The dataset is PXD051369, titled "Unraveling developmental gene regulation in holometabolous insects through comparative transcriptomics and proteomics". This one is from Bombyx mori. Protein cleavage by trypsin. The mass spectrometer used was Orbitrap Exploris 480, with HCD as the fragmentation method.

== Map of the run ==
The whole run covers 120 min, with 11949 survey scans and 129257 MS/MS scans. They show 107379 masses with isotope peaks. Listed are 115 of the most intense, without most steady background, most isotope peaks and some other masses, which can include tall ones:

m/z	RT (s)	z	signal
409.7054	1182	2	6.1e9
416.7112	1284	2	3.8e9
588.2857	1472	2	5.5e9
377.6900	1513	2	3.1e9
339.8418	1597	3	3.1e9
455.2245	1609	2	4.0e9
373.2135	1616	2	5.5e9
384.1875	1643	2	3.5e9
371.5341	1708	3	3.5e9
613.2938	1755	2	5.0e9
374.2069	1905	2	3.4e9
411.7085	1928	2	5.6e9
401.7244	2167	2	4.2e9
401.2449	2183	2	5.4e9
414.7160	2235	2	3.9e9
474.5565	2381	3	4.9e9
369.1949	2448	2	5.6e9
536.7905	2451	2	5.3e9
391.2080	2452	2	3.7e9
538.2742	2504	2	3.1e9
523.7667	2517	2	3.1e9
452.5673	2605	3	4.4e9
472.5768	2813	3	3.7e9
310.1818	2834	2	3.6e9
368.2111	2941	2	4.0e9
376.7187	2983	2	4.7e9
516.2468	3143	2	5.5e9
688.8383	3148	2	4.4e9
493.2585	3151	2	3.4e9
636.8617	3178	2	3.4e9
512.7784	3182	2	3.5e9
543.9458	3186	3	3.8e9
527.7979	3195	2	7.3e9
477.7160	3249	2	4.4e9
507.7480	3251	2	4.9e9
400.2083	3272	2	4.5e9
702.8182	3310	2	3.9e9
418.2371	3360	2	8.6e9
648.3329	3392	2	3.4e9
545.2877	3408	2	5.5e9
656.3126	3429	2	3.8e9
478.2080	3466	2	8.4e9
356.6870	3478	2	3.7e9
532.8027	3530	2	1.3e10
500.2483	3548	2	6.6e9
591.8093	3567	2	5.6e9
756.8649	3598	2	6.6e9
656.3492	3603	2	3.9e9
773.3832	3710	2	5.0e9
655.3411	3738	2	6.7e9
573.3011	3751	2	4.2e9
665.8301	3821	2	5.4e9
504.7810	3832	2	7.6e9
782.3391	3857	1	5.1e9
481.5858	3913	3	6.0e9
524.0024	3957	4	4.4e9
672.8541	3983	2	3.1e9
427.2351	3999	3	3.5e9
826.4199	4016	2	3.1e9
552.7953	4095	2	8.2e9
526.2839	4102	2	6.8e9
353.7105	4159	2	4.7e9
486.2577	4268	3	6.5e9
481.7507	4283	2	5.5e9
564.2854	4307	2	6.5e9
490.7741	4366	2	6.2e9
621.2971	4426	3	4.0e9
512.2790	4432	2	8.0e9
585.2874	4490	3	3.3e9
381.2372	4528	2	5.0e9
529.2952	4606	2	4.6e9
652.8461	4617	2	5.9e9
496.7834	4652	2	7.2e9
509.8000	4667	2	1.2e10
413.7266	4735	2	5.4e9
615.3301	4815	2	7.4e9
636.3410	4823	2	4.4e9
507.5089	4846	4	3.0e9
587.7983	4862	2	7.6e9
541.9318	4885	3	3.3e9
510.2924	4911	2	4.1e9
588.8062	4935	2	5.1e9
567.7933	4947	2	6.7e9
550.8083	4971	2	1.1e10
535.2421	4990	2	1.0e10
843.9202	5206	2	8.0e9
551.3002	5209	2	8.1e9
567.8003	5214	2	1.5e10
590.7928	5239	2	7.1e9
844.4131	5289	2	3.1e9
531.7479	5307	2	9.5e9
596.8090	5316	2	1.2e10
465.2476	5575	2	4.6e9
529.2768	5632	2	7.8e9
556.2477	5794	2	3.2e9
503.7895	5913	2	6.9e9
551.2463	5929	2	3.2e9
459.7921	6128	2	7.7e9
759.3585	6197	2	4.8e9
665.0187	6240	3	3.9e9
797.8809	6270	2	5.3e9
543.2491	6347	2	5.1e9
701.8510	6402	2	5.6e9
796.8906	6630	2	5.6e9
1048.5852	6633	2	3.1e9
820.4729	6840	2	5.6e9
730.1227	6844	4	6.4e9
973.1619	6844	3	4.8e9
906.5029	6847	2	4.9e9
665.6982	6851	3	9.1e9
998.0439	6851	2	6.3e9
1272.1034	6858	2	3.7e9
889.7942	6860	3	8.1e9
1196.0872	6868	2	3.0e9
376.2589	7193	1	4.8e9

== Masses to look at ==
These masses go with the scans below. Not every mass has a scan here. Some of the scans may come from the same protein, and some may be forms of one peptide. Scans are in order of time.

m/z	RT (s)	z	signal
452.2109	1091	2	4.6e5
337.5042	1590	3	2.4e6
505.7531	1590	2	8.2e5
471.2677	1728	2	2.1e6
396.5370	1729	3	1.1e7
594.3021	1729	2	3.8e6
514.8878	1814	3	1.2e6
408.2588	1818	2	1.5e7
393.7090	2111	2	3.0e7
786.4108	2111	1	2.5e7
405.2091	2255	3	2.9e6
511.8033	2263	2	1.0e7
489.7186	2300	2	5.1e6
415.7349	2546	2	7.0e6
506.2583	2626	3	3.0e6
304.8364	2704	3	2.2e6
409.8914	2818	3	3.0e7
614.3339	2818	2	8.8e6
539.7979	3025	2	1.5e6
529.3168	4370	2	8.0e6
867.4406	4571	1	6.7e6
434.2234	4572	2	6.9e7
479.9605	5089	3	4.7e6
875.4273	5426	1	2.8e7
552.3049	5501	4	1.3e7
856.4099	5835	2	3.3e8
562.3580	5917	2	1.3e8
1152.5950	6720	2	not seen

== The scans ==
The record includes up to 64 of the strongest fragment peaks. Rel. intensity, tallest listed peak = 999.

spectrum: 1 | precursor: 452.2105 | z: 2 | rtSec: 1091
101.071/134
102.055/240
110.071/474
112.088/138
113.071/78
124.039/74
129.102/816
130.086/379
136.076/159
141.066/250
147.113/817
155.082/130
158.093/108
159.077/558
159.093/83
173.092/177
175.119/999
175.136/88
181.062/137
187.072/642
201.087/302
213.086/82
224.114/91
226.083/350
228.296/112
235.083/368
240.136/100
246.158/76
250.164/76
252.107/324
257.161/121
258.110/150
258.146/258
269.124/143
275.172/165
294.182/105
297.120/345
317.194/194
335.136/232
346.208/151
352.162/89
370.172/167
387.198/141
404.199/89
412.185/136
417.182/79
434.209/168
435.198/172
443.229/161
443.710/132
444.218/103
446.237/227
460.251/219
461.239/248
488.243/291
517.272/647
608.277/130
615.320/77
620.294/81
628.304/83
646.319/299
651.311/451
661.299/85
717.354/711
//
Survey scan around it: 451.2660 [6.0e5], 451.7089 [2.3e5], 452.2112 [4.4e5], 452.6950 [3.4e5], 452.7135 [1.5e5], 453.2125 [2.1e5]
Best candidate: GEAEAEAAR
Confidence: 99%
Source protein: PIPK domain-containing protein (A0A8R2R8L8)
Annotated peaks: 175.119: y1, 246.158: y2, 317.194: y3, 446.237: y4, 517.272: y5, 646.319: y6, 717.354: y7, 187.072: b2, 258.110: b3, 158.093: y1-NH3, 628.304: y6-H2O, 159.077: a2, 102.055: immonium E, 112.088: immonium R-NH3

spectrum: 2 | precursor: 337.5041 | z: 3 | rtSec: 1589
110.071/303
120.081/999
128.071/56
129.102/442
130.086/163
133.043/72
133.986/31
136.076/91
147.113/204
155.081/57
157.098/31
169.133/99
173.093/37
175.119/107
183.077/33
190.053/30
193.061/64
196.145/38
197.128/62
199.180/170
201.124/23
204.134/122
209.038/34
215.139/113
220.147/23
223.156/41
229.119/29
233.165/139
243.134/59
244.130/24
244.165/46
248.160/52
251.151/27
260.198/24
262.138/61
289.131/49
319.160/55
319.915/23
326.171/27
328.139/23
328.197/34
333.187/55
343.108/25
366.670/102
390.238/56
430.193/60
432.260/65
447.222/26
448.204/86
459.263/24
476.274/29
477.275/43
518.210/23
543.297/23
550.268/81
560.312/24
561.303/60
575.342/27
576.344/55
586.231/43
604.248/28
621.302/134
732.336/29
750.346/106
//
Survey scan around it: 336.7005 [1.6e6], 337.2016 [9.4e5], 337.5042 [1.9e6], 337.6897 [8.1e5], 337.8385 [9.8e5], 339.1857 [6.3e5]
Best candidate: FIEAC[Carbamidomethyl]KDK
Confidence: 99%
Source protein: Cytochrome c oxidase subunit 5A, mitochondrial (100134927, Q2F5S6)
Annotated peaks: 147.113: y1, 262.138: y2, 390.238: y3, 550.268: y4, 621.302: y5, 750.346: y6, 129.102: y1-H2O, 130.086: y1-NH3, 244.130: y2-H2O, 732.336: b6-NH3, 366.670: b6-NH3(2+), 233.165: a2, 120.081: immonium F, 133.043: immonium C(cam)

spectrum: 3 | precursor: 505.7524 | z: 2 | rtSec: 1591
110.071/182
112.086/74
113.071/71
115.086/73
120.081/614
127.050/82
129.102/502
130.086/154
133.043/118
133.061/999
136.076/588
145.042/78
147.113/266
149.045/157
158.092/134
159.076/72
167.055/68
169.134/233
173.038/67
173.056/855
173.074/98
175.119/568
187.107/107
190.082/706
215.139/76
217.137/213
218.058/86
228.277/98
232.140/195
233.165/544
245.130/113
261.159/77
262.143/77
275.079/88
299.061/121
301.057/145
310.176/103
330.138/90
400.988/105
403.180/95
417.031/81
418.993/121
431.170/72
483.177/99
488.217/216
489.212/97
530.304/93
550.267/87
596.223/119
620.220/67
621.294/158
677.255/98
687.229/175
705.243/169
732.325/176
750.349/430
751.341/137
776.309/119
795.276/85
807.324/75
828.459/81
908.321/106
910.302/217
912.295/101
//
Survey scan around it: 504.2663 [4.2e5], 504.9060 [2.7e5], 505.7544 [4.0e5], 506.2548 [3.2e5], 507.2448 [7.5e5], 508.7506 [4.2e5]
Same neutral mass as scan 2, at another charge and at about the same time. The peaks in common include that scan's y1, y2, y4, y5 and y6.
Best candidate: FIEAC[Carbamidomethyl]KDK
Confidence: 95%
Source protein: Cytochrome c oxidase subunit 5A, mitochondrial (100134927, Q2F5S6)
Annotated peaks: 147.113: y1, 262.143: y2, 550.267: y4, 621.294: y5, 750.349: y6, 261.159: b2, 129.102: y1-H2O, 130.086: y1-NH3, 732.325: b6-NH3, 233.165: a2, 489.212: EAC[Carbamidomethyl]K internal, 120.081: immonium F, 133.043: immonium C(cam)

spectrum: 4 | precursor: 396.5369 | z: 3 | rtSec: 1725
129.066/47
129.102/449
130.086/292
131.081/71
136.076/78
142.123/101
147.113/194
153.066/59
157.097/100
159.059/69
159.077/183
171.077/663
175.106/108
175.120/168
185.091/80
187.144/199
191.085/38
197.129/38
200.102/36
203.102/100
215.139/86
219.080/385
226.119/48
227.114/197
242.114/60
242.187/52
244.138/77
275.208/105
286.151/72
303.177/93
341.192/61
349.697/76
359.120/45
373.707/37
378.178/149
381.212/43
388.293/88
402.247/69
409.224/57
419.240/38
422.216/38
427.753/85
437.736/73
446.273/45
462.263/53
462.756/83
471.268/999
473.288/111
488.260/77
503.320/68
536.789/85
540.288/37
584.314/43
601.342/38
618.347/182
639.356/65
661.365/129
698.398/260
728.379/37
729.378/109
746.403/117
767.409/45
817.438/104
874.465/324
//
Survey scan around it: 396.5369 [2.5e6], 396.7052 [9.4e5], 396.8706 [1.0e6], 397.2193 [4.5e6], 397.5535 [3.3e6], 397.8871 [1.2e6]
Best candidate: DMSRPQAVQR
Confidence: 99%
Source protein: 40S ribosomal protein S26 (RpS26, Q5UAL7)
Annotated peaks: 175.120: y1, 303.177: y2, 402.247: y3, 473.288: y4, 601.342: y5, 698.398: y6, 349.697: y6(2+), 427.753: y7(2+), 471.268: y8(2+), 536.789: y9(2+), 286.151: y2-NH3, 584.314: y5-NH3, 341.192: y6-NH3(2+), 419.240: y7-NH3(2+), 462.263: y8-H2O(2+), 462.756: y8-NH3(2+), 219.080: a2
Further peaks fit a co-eluting peptide: ITTGAQDDLKK, charge 3, m/z 397.22; its peaks: 147.113: y1, 215.139: b2, 275.208: y2, 388.293: y3, 503.320: y4, 618.347: y5, 746.403: y6, 874.465: y8

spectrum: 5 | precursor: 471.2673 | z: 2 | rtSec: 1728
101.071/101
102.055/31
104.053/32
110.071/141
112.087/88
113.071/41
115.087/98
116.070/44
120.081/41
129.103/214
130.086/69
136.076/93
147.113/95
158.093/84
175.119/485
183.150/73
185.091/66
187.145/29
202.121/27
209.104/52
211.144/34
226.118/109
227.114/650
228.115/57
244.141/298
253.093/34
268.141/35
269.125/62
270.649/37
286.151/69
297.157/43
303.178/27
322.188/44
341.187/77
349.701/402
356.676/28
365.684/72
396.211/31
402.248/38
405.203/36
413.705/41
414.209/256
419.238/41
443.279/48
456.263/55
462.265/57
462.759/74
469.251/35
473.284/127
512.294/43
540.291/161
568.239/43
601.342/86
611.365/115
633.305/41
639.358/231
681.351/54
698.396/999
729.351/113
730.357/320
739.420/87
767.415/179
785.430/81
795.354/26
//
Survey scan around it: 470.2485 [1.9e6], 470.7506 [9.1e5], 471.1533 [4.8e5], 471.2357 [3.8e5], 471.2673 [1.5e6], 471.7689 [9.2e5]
Against scan 4, this peptide measures about 246.07 Da lighter. The two peak together, so the shorter may have broken off the longer in the ion source. Recurring here: scan 4's y1, y2, y3, y4, y5, y6 and y6(2+).
Best candidate: SRPQAVQR
Confidence: 99%
Source protein: 40S ribosomal protein S26 (RpS26, Q5UAL7)
Annotated peaks: 175.119: y1, 303.178: y2, 402.248: y3, 473.284: y4, 601.342: y5, 698.396: y6, 349.701: y6(2+), 244.141: b2, 469.251: b4, 540.291: b5, 270.649: b5(2+), 639.358: b6, 767.415: b7, 158.093: y1-NH3, 286.151: y2-NH3, 419.238: y7-NH3(2+), 227.114: b2-NH3, 512.294: a5, 611.365: a6, 739.420: a7, 462.265: prec-H2O(2+), 462.759: prec-NH3(2+), 226.118: PQ internal, 297.157: PQA internal, 101.071: immonium Q, 112.087: immonium R-NH3, 228.115: b2-NH3 iso1

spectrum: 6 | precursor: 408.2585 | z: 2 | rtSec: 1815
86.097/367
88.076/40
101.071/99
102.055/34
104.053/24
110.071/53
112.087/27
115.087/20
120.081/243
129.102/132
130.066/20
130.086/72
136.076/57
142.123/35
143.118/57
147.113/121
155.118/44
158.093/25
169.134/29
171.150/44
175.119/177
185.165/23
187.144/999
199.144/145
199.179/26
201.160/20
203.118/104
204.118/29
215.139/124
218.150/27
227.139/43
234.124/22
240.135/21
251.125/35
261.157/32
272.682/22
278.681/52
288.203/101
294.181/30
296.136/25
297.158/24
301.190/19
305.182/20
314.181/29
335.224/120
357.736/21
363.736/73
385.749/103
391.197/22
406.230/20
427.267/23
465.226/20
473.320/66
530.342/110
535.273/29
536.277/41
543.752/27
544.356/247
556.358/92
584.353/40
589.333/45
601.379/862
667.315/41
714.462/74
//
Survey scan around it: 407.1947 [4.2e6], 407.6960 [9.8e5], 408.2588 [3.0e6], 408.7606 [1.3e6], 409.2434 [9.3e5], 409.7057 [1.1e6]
Best candidate: TLARLNK
Confidence: 70%
Source protein: Dynein light chain Tctex-type 1-like (A0A8R1WNC4), if the peptide is right
Annotated peaks: 147.113: y1, 261.157: y2, 530.342: y4, 601.379: y5, 301.190: y5(2+), 714.462: y6, 357.736: y6(2+), 215.139: b2, 129.102: y1-H2O, 130.086: y1-NH3, 584.353: y5-NH3, 187.144: a2, 86.097: immonium L/I, 112.087: immonium R-NH3

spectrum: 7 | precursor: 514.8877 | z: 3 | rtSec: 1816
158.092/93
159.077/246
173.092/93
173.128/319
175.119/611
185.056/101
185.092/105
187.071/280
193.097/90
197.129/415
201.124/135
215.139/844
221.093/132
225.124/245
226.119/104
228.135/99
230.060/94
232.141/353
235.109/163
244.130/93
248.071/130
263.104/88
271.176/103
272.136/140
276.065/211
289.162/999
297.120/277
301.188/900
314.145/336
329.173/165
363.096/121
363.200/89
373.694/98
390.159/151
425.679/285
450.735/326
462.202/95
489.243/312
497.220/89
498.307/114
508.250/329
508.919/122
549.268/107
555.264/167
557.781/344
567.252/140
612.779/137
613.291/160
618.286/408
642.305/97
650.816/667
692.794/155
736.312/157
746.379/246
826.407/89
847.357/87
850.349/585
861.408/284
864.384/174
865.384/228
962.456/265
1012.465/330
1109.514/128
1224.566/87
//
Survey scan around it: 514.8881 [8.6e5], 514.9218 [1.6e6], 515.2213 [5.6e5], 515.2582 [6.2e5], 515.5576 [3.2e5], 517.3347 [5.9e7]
Best candidate: ASC[Carbamidomethyl]DFTDKEANER
Confidence: 95%
Source protein: Tetraspanin (101735959, A0A8R2AGB1)
Annotated peaks: 175.119: y1, 489.243: y4, 618.286: y5, 746.379: y6, 373.694: y6(2+), 861.408: y7, 962.456: y8, 1109.514: y9, 555.264: y9(2+), 612.779: y10(2+), 692.794: y11(2+), 462.202: y11(3+), 736.312: y12(2+), 159.077: b2, 158.092: y1-NH3, 363.096: SC[Carbamidomethyl]D internal

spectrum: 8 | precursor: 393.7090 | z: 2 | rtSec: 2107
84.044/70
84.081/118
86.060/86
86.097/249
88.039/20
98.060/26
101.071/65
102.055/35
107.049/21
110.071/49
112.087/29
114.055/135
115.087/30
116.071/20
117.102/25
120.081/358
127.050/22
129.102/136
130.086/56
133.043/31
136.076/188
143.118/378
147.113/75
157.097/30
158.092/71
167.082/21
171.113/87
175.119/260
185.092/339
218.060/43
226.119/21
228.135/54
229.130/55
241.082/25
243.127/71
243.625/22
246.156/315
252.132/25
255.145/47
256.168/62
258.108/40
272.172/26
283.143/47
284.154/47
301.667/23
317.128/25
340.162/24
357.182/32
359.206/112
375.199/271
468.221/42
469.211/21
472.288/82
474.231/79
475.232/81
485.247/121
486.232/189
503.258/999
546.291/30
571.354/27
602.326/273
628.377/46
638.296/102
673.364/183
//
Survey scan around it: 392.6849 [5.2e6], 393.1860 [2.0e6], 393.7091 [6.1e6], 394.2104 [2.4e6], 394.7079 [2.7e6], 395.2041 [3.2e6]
Best candidate: [Acetyl]-AAVQEAR
Confidence: 99%
Source protein: Small ribosomal subunit protein uS9 (RpS16, Q5UAM6)
Annotated peaks: 175.119: y1, 246.156: y2, 375.199: y3, 503.258: y4, 252.132: y4(2+), 602.326: y5, 301.667: y5(2+), 673.364: y6, 114.055: b1, 185.092: b2, 158.092: y1-NH3, 229.130: y2-NH3, 485.247: y4-H2O, 486.232: y4-NH3, 243.127: y4-H2O(2+), 167.082: b2-H2O, 86.060: a1, 157.097: a2, 256.168: a3, 143.118: AV-CO internal, 171.113: AV internal, 228.135: VQ internal, 258.108: QE internal, 84.044: immonium E-H2O, 101.071: immonium Q, 102.055: immonium E, 112.087: immonium R-NH3

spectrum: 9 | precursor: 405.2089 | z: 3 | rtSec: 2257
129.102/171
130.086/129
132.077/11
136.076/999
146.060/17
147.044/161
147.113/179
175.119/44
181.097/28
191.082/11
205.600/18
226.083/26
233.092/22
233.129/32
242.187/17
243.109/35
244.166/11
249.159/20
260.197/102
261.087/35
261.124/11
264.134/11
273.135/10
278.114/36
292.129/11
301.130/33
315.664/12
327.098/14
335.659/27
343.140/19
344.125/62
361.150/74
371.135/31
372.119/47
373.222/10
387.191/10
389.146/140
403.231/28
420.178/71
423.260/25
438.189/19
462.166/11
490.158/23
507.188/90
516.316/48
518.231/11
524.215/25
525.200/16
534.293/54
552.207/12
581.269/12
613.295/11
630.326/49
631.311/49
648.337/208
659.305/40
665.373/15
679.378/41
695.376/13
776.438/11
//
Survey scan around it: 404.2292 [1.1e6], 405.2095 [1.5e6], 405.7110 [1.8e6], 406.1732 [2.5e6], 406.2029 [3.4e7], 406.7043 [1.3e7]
Best candidate: HYHPYIVER
Confidence: 99%
Source protein: PIPK domain-containing protein (A0A8R2R8L8)
Annotated peaks: 175.119: y1, 403.231: y3, 516.316: y4, 679.378: y5, 776.438: y6, 301.130: b2, 438.189: b3, 420.178: b3-H2O, 273.135: a2, 136.076: immonium Y

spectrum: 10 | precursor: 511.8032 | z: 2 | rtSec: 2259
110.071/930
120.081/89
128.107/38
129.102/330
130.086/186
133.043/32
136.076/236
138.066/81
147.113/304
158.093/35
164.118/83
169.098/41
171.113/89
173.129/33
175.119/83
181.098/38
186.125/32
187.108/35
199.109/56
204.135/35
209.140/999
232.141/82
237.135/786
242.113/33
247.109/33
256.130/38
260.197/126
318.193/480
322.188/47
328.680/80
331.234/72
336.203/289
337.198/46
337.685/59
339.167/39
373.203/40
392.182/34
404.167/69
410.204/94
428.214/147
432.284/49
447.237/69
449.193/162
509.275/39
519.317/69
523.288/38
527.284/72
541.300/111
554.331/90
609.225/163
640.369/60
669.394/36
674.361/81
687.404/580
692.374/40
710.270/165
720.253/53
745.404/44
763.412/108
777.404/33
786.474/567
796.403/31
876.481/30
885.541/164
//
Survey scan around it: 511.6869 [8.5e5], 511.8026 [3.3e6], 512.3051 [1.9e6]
Best candidate: HVVPASTALK
Confidence: 99%
Source protein: D-3-phosphoglycerate dehydrogenase (bmphgdh, H9JRZ9)
Annotated peaks: 147.113: y1, 260.197: y2, 331.234: y3, 432.284: y4, 519.317: y5, 687.404: y7, 786.474: y8, 885.541: y9, 237.135: b2, 336.203: b3, 692.374: b7, 763.412: b8, 129.102: y1-H2O, 130.086: y1-NH3, 669.394: y7-H2O, 318.193: b3-H2O, 674.361: b7-H2O, 337.685: b7-H2O(2+), 745.404: b8-H2O, 373.203: b8-H2O(2+), 209.140: a2, 169.098: PA internal, 256.130: PAS internal, 428.214: PASTA internal, 541.300: PASTAL internal, 110.071: immonium H

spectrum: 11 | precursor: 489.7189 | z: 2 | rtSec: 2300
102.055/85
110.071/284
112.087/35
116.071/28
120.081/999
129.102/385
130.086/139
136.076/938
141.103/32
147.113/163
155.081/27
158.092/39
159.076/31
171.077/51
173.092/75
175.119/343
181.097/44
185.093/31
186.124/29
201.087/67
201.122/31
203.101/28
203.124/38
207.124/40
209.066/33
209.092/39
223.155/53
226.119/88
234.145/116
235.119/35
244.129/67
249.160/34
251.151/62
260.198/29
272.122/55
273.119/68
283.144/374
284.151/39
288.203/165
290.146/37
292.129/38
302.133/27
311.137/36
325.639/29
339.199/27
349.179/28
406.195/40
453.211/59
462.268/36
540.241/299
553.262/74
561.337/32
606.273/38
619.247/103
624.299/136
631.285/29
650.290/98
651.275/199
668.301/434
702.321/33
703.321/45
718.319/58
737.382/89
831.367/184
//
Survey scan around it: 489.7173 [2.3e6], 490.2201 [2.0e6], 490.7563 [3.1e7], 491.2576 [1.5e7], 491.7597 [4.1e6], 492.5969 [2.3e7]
Best candidate: FYQSYDR
Confidence: 99%
Source protein: PIPK domain-containing protein (A0A8R2R8L8)
Annotated peaks: 175.119: y1, 290.146: y2, 453.211: y3, 540.241: y4, 668.301: y5, 831.367: y6, 311.137: b2, 158.092: y1-NH3, 273.119: y2-NH3, 650.290: y5-H2O, 651.275: y5-NH3, 283.144: a2, 292.129: YQ internal, 112.087: immonium R-NH3, 120.081: immonium F, 136.076: immonium Y

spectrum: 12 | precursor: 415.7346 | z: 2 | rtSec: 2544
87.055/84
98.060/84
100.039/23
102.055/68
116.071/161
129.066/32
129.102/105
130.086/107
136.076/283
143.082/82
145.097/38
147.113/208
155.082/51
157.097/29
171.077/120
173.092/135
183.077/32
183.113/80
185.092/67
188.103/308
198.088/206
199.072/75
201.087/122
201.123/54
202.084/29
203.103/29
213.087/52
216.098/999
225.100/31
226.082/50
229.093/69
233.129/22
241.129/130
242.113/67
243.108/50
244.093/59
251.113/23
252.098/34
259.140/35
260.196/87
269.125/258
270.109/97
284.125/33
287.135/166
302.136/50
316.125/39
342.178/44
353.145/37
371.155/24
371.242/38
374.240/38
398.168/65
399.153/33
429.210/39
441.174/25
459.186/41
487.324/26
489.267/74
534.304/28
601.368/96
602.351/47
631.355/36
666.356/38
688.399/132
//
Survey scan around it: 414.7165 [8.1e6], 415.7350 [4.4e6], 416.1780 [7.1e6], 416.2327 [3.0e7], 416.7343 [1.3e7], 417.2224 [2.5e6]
Best candidate: EVLDAGVK
Confidence: 50%
Competing matches: DIDINLK 30%
More than one peptide fits the precursor and some of the fragments.
Source protein: D-3-phosphoglycerate dehydrogenase (bmphgdh, H9JRZ9), if the peptide is right
Annotated peaks for the leading candidate: 147.113: y1, 374.240: y4, 489.267: y5, 602.351: y6, 129.102: y1-H2O, 130.086: y1-NH3, 666.356: b7-H2O, 102.055: a1, 201.123: a2

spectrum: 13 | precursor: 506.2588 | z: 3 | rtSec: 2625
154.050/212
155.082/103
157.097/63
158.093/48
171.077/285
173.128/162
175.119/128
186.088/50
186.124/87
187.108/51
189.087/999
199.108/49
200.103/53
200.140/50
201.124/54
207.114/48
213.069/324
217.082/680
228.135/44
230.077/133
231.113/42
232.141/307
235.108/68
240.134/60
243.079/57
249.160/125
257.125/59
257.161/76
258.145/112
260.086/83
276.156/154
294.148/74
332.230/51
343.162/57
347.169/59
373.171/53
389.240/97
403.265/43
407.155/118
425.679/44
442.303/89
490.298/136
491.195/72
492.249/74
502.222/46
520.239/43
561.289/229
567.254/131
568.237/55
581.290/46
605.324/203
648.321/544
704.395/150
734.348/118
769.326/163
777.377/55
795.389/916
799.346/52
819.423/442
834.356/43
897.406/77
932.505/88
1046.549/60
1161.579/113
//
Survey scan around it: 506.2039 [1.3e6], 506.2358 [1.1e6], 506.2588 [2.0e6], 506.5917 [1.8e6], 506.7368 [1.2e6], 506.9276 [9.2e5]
Best candidate: AGAGVDNIDVDSAGKK
Confidence: 99%
Source protein: D-3-phosphoglycerate dehydrogenase (bmphgdh, H9JRZ9)
Annotated peaks: 332.230: y3, 403.265: y4, 490.298: y5, 605.324: y6, 704.395: y7, 819.423: y8, 932.505: y9, 1046.549: y10, 1161.579: y11, 581.290: y11(2+), 200.103: b3, 257.125: b4, 567.254: b7-H2O, 568.237: b7-NH3
Further peaks fit a co-eluting peptide: SEFSGDIEK, charge 2, m/z 506.24; its peaks: 217.082: b2, 276.156: y2, 389.240: y3, 561.289: y5, 648.321: y6, 795.389: y7

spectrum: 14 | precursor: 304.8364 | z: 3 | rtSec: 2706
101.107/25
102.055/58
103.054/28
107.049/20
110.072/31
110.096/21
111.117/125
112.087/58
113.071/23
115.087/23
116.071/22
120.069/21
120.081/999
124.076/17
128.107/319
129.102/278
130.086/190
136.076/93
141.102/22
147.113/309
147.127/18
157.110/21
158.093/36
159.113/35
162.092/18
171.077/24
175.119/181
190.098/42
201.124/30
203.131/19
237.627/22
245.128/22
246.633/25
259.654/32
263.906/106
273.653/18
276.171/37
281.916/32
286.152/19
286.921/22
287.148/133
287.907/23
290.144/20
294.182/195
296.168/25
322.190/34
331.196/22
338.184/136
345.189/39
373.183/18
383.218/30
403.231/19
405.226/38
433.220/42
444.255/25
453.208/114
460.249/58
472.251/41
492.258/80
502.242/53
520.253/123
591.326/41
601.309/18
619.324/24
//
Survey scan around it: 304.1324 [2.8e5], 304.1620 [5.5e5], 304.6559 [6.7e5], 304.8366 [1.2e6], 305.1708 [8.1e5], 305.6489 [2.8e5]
Best candidate: FRESVFK
Confidence: 99%
Source protein: Cytochrome b-c1 complex subunit 8 (101745824, A0A8R1WHR8)
Annotated peaks: 147.113: y1, 294.182: y2, 383.218: y6(2+), 433.220: b3, 520.253: b4, 619.324: b5, 129.102: y1-H2O, 130.086: y1-NH3, 276.171: y2-H2O, 287.148: b2-NH3, 502.242: b4-H2O, 601.309: b5-H2O, 405.226: a3, 492.258: a4, 591.326: a5, 286.152: RE internal, 373.183: RES internal, 472.251: RESV internal, 101.107: immonium K, 102.055: immonium E, 112.087: immonium R-NH3, 120.081: immonium F

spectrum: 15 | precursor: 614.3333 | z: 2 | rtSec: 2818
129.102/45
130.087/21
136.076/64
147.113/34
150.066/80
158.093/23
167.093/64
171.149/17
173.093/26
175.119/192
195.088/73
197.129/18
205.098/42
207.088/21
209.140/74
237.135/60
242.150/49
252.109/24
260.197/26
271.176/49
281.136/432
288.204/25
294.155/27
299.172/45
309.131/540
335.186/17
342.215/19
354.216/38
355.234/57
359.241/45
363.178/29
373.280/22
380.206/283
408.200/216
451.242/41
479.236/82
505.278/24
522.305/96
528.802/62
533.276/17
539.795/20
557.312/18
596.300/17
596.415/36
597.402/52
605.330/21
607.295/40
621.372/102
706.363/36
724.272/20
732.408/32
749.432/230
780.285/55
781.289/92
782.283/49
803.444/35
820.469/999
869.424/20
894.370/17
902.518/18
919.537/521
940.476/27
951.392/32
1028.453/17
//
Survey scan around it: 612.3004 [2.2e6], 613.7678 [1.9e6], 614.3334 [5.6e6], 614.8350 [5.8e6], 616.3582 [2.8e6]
Best candidate: GGGHVAQVYAIR
Confidence: 99%
Source protein: Small ribosomal subunit protein uS9 (RpS16, Q5UAM6)
Annotated peaks: 175.119: y1, 288.204: y2, 359.241: y3, 522.305: y4, 621.372: y5, 749.432: y6, 820.469: y7, 919.537: y8, 528.802: y9(2+), 557.312: y10(2+), 309.131: b4, 408.200: b5, 479.236: b6, 607.295: b7, 706.363: b8, 869.424: b9, 158.093: y1-NH3, 271.176: y2-NH3, 342.215: y3-NH3, 505.278: y4-NH3, 732.408: y6-NH3, 803.444: y7-NH3, 902.518: y8-NH3, 281.136: a4, 380.206: a5, 451.242: a6, 605.330: prec-H2O(2+), 167.093: GH-CO internal, 195.088: GH internal, 209.140: HV-CO internal, 237.135: HV internal, 252.109: GGH internal, 294.155: GHV internal, 299.172: VAQ internal, 136.076: immonium Y

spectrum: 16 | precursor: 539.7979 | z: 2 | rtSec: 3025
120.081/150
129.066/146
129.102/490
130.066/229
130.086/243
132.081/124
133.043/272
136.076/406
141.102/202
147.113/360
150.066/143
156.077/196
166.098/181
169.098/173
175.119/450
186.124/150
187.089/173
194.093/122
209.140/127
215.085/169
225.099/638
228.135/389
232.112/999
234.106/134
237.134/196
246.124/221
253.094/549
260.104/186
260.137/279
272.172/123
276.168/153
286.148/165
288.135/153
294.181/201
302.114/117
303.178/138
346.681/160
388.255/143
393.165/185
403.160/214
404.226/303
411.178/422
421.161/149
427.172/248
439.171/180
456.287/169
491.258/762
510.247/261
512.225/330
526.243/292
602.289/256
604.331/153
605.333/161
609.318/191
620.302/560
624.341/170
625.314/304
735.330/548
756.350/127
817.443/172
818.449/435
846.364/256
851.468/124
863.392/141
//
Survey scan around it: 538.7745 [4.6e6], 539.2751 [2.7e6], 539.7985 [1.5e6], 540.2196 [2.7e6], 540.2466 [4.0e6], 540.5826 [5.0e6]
Best candidate: INVQYSVQK
Confidence: 90%
Source protein: RRM domain-containing protein (101746268, A0A8R2AXT0)
Annotated peaks: 147.113: y1, 624.341: y5, 851.468: y7, 228.135: b2, 129.102: y1-H2O, 130.086: y1-NH3, 136.076: immonium Y
Further peaks fit a co-eluting peptide: SWHVVM[Oxidation]QDESTQR, charge 3, m/z 540.25; its peaks: 175.119: y1, 303.178: y2, 404.226: y3, 411.178: b3, 491.258: y4, 510.247: b4, 609.318: b5, 620.302: y5, 735.330: y6, 756.350: b6

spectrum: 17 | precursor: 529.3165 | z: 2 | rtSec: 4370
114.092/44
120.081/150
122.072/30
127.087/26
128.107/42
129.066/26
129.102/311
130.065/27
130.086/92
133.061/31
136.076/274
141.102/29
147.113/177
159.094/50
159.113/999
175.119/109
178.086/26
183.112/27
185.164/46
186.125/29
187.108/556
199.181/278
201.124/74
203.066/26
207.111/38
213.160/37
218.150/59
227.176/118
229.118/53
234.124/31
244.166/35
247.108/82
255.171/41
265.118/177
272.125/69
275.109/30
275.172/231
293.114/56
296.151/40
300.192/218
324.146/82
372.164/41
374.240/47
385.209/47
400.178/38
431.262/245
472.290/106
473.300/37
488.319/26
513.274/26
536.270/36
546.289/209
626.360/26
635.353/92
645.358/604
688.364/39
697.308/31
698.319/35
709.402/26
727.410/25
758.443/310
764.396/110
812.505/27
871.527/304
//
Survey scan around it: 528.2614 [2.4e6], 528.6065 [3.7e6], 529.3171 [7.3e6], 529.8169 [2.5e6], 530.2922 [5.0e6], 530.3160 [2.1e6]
Best candidate: SVLIVDGVGAK
Confidence: 99%
Source protein: D-3-phosphoglycerate dehydrogenase (bmphgdh, H9JRZ9)
Annotated peaks: 147.113: y1, 218.150: y2, 275.172: y3, 374.240: y4, 431.262: y5, 546.289: y6, 645.358: y7, 758.443: y8, 871.527: y9, 187.108: b2, 300.192: b3, 129.102: y1-H2O, 130.086: y1-NH3, 201.124: y2-NH3, 159.113: a2, 129.066: GA internal, 185.164: VL-CO internal, 199.181: LI-CO internal, 213.160: VL internal, 227.176: LI internal, 272.125: VDG internal, 385.209: IVDG internal

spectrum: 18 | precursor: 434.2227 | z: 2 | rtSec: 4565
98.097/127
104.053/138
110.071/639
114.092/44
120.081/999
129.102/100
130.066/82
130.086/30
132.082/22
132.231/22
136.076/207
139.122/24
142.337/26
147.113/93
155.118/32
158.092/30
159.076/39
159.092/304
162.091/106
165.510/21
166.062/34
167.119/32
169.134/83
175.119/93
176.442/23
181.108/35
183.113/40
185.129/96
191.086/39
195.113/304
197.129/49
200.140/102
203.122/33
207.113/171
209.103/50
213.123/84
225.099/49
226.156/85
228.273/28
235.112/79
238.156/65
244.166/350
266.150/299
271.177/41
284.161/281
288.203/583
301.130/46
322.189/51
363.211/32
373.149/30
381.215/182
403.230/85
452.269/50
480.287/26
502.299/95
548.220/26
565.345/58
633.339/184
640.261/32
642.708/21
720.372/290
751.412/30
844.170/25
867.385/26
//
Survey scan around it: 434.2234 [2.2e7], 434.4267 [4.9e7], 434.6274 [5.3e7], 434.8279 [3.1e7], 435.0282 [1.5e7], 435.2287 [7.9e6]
Best candidate: FSMVDIR
Confidence: 99%
Source protein: Small ribosomal subunit protein uS9 (RpS16, Q5UAM6)
Annotated peaks: 175.119: y1, 288.203: y2, 403.230: y3, 502.299: y4, 633.339: y5, 720.372: y6, 158.092: y1-NH3, 271.177: y2-NH3, 207.113: a2, 104.053: immonium M, 120.081: immonium F

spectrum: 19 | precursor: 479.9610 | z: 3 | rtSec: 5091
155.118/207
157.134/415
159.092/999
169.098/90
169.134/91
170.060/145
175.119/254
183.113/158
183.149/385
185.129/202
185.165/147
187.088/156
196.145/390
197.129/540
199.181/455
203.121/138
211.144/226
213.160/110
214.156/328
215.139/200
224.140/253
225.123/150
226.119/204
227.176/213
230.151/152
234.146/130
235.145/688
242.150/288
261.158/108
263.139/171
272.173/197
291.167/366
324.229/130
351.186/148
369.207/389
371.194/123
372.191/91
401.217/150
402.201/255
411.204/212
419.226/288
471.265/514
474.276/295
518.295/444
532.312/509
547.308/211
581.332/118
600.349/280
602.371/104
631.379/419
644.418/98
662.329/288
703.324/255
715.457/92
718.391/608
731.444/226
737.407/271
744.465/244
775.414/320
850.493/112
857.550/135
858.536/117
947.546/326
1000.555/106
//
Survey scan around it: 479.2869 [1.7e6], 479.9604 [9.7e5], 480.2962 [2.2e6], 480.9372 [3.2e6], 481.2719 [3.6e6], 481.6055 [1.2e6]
Best candidate: LQEPILLLGK[Carbamidomethyl]EK
Confidence: 65%
Competing matches: LQEPILLLGKEK[Carbamidomethyl] 5%
The peaks do not settle the modification site.
Source protein: Small ribosomal subunit protein uS9 (RpS16, Q5UAM6), if the peptide is right
Annotated peaks for the leading candidate: 518.295: y4, 631.379: y5, 744.465: y6, 857.550: y7, 242.150: b2, 371.194: b3, 581.332: b5, 224.140: b2-H2O, 225.123: b2-NH3, 214.156: a2

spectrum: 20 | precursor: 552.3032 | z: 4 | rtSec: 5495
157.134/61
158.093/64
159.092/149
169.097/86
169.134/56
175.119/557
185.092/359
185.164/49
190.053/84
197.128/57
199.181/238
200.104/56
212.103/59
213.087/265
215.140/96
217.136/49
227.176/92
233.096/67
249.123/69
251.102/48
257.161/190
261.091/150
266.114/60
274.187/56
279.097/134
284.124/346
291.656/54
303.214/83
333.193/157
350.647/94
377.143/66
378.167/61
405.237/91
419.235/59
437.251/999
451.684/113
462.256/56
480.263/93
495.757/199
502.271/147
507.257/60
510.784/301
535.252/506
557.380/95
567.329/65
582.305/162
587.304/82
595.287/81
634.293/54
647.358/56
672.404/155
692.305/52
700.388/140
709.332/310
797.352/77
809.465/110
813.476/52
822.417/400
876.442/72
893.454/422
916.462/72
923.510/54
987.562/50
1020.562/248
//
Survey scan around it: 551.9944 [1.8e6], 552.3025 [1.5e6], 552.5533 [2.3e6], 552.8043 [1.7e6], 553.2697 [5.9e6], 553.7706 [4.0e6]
Best candidate: ISKEELLMEIPNHDALVVR
Confidence: 99%
Source protein: D-3-phosphoglycerate dehydrogenase (bmphgdh, H9JRZ9)
Annotated peaks: 175.119: y1, 274.187: y2, 557.380: y5, 672.404: y6, 809.465: y7, 405.237: y7(2+), 923.510: y8, 462.256: y8(2+), 1020.562: y9, 510.784: y9(2+), 567.329: y10(2+), 587.304: b5, 700.388: b6, 813.476: b7, 158.093: y1-NH3, 257.161: y2-NH3, 502.271: y9-NH3(2+)

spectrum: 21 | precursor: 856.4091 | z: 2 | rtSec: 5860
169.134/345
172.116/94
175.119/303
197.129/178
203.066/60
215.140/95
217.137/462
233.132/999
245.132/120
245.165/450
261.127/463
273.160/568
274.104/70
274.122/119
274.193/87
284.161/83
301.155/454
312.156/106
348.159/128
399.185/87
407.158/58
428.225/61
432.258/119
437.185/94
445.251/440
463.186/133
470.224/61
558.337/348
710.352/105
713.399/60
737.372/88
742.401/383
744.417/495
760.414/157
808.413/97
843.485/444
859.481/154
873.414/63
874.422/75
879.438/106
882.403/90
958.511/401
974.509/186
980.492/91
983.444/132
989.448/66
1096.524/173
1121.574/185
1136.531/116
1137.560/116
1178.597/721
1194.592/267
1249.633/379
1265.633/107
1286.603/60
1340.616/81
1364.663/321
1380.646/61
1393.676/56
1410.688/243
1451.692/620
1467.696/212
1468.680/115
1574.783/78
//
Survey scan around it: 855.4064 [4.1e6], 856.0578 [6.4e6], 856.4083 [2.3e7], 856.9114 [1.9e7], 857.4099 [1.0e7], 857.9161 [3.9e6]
Best candidate: not identified

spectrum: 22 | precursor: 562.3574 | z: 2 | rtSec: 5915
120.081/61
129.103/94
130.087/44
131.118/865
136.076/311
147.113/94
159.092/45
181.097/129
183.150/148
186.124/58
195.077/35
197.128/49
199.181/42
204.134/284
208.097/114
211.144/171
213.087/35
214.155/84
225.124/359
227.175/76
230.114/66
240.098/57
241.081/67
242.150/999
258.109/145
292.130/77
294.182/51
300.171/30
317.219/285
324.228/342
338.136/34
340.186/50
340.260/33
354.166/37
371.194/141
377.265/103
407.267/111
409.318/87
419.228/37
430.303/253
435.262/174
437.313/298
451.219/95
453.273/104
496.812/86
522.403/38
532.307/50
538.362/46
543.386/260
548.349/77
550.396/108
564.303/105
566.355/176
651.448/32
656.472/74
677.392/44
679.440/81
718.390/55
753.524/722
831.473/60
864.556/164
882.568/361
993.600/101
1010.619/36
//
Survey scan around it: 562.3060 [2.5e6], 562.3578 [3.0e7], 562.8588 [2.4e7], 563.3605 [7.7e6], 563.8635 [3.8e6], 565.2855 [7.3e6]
Best candidate: LQEPILLLGK
Confidence: 99%
Source protein: Small ribosomal subunit protein uS9 (RpS16, Q5UAM6)
Annotated peaks: 147.113: y1, 204.134: y2, 317.219: y3, 430.303: y4, 543.386: y5, 656.472: y6, 753.524: y7, 377.265: y7(2+), 882.568: y8, 1010.619: y9, 242.150: b2, 371.194: b3, 129.103: y1-H2O, 130.087: y1-NH3, 186.124: y2-H2O, 864.556: y8-H2O, 993.600: y9-NH3, 496.812: y9-H2O(2+), 225.124: b2-NH3, 354.166: b3-NH3, 451.219: b4-NH3, 564.303: b5-NH3, 677.392: b6-NH3, 214.155: a2, 183.150: PI-CO internal, 199.181: IL-CO internal, 211.144: PI internal, 227.175: IL internal, 230.114: QE-CO internal, 240.098: QE-H2O internal, 258.109: QE internal, 324.228: PIL internal, 340.186: EPI internal, 340.260: ILL internal, 437.313: PILL internal, 453.273: EPIL internal, 550.396: PILLL internal

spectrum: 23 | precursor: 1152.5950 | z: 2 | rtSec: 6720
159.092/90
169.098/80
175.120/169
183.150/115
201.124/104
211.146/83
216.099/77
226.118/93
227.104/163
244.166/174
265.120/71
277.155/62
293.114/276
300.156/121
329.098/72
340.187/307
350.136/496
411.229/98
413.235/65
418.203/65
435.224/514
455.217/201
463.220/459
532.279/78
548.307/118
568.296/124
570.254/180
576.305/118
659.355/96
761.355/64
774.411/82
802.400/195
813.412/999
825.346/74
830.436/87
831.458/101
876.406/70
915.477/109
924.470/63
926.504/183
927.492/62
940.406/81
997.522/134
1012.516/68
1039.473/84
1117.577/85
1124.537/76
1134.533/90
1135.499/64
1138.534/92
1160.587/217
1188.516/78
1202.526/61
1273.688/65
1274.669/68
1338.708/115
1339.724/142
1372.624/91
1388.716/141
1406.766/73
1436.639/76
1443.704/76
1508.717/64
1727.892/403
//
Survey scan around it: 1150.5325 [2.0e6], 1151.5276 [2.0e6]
Best candidate: YEGIIPELDIYAIPSQEGAPK at M+1
Confidence: 99%
Source protein: PIPK domain-containing protein (A0A8R2R8L8)
Annotated peaks: 244.166: y2, 813.412: y8, 926.504: y9, 1160.587: y11, 1273.688: y12, 1388.716: y13, 1727.892: y16, 293.114: b2, 350.136: b3, 463.220: b4, 576.305: b5, 802.400: b7, 915.477: b8, 265.120: a2, 435.224: a4, 548.307: a5, 169.098: AP internal, 183.150: IP-CO internal, 211.146: IP internal, 216.099: SQ internal, 226.118: GAP internal, 227.104: PE internal, 277.155: IY internal, 300.156: EGI internal, 340.187: IPE internal, 455.217: PELD internal, 568.296: PELDI internal, 570.254: PSQEGA internal

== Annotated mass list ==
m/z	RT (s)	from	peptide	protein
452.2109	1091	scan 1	GEAEAEAAR	PIPK domain-containing protein (A0A8R2R8L8)
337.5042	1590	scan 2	FIEAC[Carbamidomethyl]KDK	Cytochrome c oxidase subunit 5A, mitochondrial (Q2F5S6)
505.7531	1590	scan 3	FIEAC[Carbamidomethyl]KDK	Cytochrome c oxidase subunit 5A, mitochondrial (Q2F5S6)
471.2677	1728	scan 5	SRPQAVQR	RpS26
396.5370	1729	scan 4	DMSRPQAVQR	RpS26
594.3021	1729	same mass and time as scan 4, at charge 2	DMSRPQAVQR	RpS26
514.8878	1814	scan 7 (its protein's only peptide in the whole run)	ASC[Carbamidomethyl]DFTDKEANER	Tetraspanin (A0A8R2AGB1) (rests on one peptide)
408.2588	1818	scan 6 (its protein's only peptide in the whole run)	TLARLNK (uncertain)	Dynein light chain Tctex-type 1-like (A0A8R1WNC4), if the peptide is right (rests on one peptide)
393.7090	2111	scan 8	[Acetyl]-AAVQEAR	RpS16
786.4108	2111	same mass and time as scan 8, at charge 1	[Acetyl]-AAVQEAR	RpS16
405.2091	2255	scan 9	HYHPYIVER	PIPK domain-containing protein (A0A8R2R8L8)
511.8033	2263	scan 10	HVVPASTALK	bmphgdh
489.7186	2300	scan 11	FYQSYDR	PIPK domain-containing protein (A0A8R2R8L8)
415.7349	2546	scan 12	EVLDAGVK (uncertain)	bmphgdh, if the peptide is right
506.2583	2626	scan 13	AGAGVDNIDVDSAGKK	bmphgdh
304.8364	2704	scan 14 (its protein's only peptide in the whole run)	FRESVFK	Cytochrome b-c1 complex subunit 8 (A0A8R1WHR8) (rests on one peptide)
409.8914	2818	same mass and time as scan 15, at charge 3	GGGHVAQVYAIR	RpS16
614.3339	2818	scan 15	GGGHVAQVYAIR	RpS16
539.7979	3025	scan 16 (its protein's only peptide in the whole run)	INVQYSVQK	RRM domain-containing protein (A0A8R2AXT0) (rests on one peptide)
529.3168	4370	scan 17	SVLIVDGVGAK	bmphgdh
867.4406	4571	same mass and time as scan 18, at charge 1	FSMVDIR	RpS16
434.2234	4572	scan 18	FSMVDIR	RpS16
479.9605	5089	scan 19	LQEPILLLGK[Carbamidomethyl]EK (uncertain)	RpS16, if the peptide is right
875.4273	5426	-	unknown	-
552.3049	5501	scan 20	ISKEELLMEIPNHDALVVR	bmphgdh
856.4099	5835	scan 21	unknown	-
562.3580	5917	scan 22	LQEPILLLGK	RpS16
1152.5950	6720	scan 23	YEGIIPELDIYAIPSQEGAPK at M+1	PIPK domain-containing protein (A0A8R2R8L8)

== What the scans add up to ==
- Scans 1, 9, 11 and 23: 4 peptides of PIPK domain-containing protein (A0A8R2R8L8). These scans cover residues 185-191, 212-220, 337-345 and 391-411 of its 471 residues.
- Scans 4 and 5: 2 peptides of 40S ribosomal protein S26 (RpS26, Q5UAL7). These scans cover residues 105-114 of its 115 residues.
- Scans 8, 15, 18 and 22: 4 peptides of Small ribosomal subunit protein uS9 (RpS16, Q5UAM6). These scans cover residues 2-8, 56-65, 68-74 and 79-90 of its 151 residues. Scan 19 may belong here too.
- Scans 10, 13, 17 and 20: 4 peptides of D-3-phosphoglycerate dehydrogenase (bmphgdh, H9JRZ9). These scans cover residues 112-122, 140-158, 180-195 and 224-233 of its 432 residues. Scan 12 may belong here too.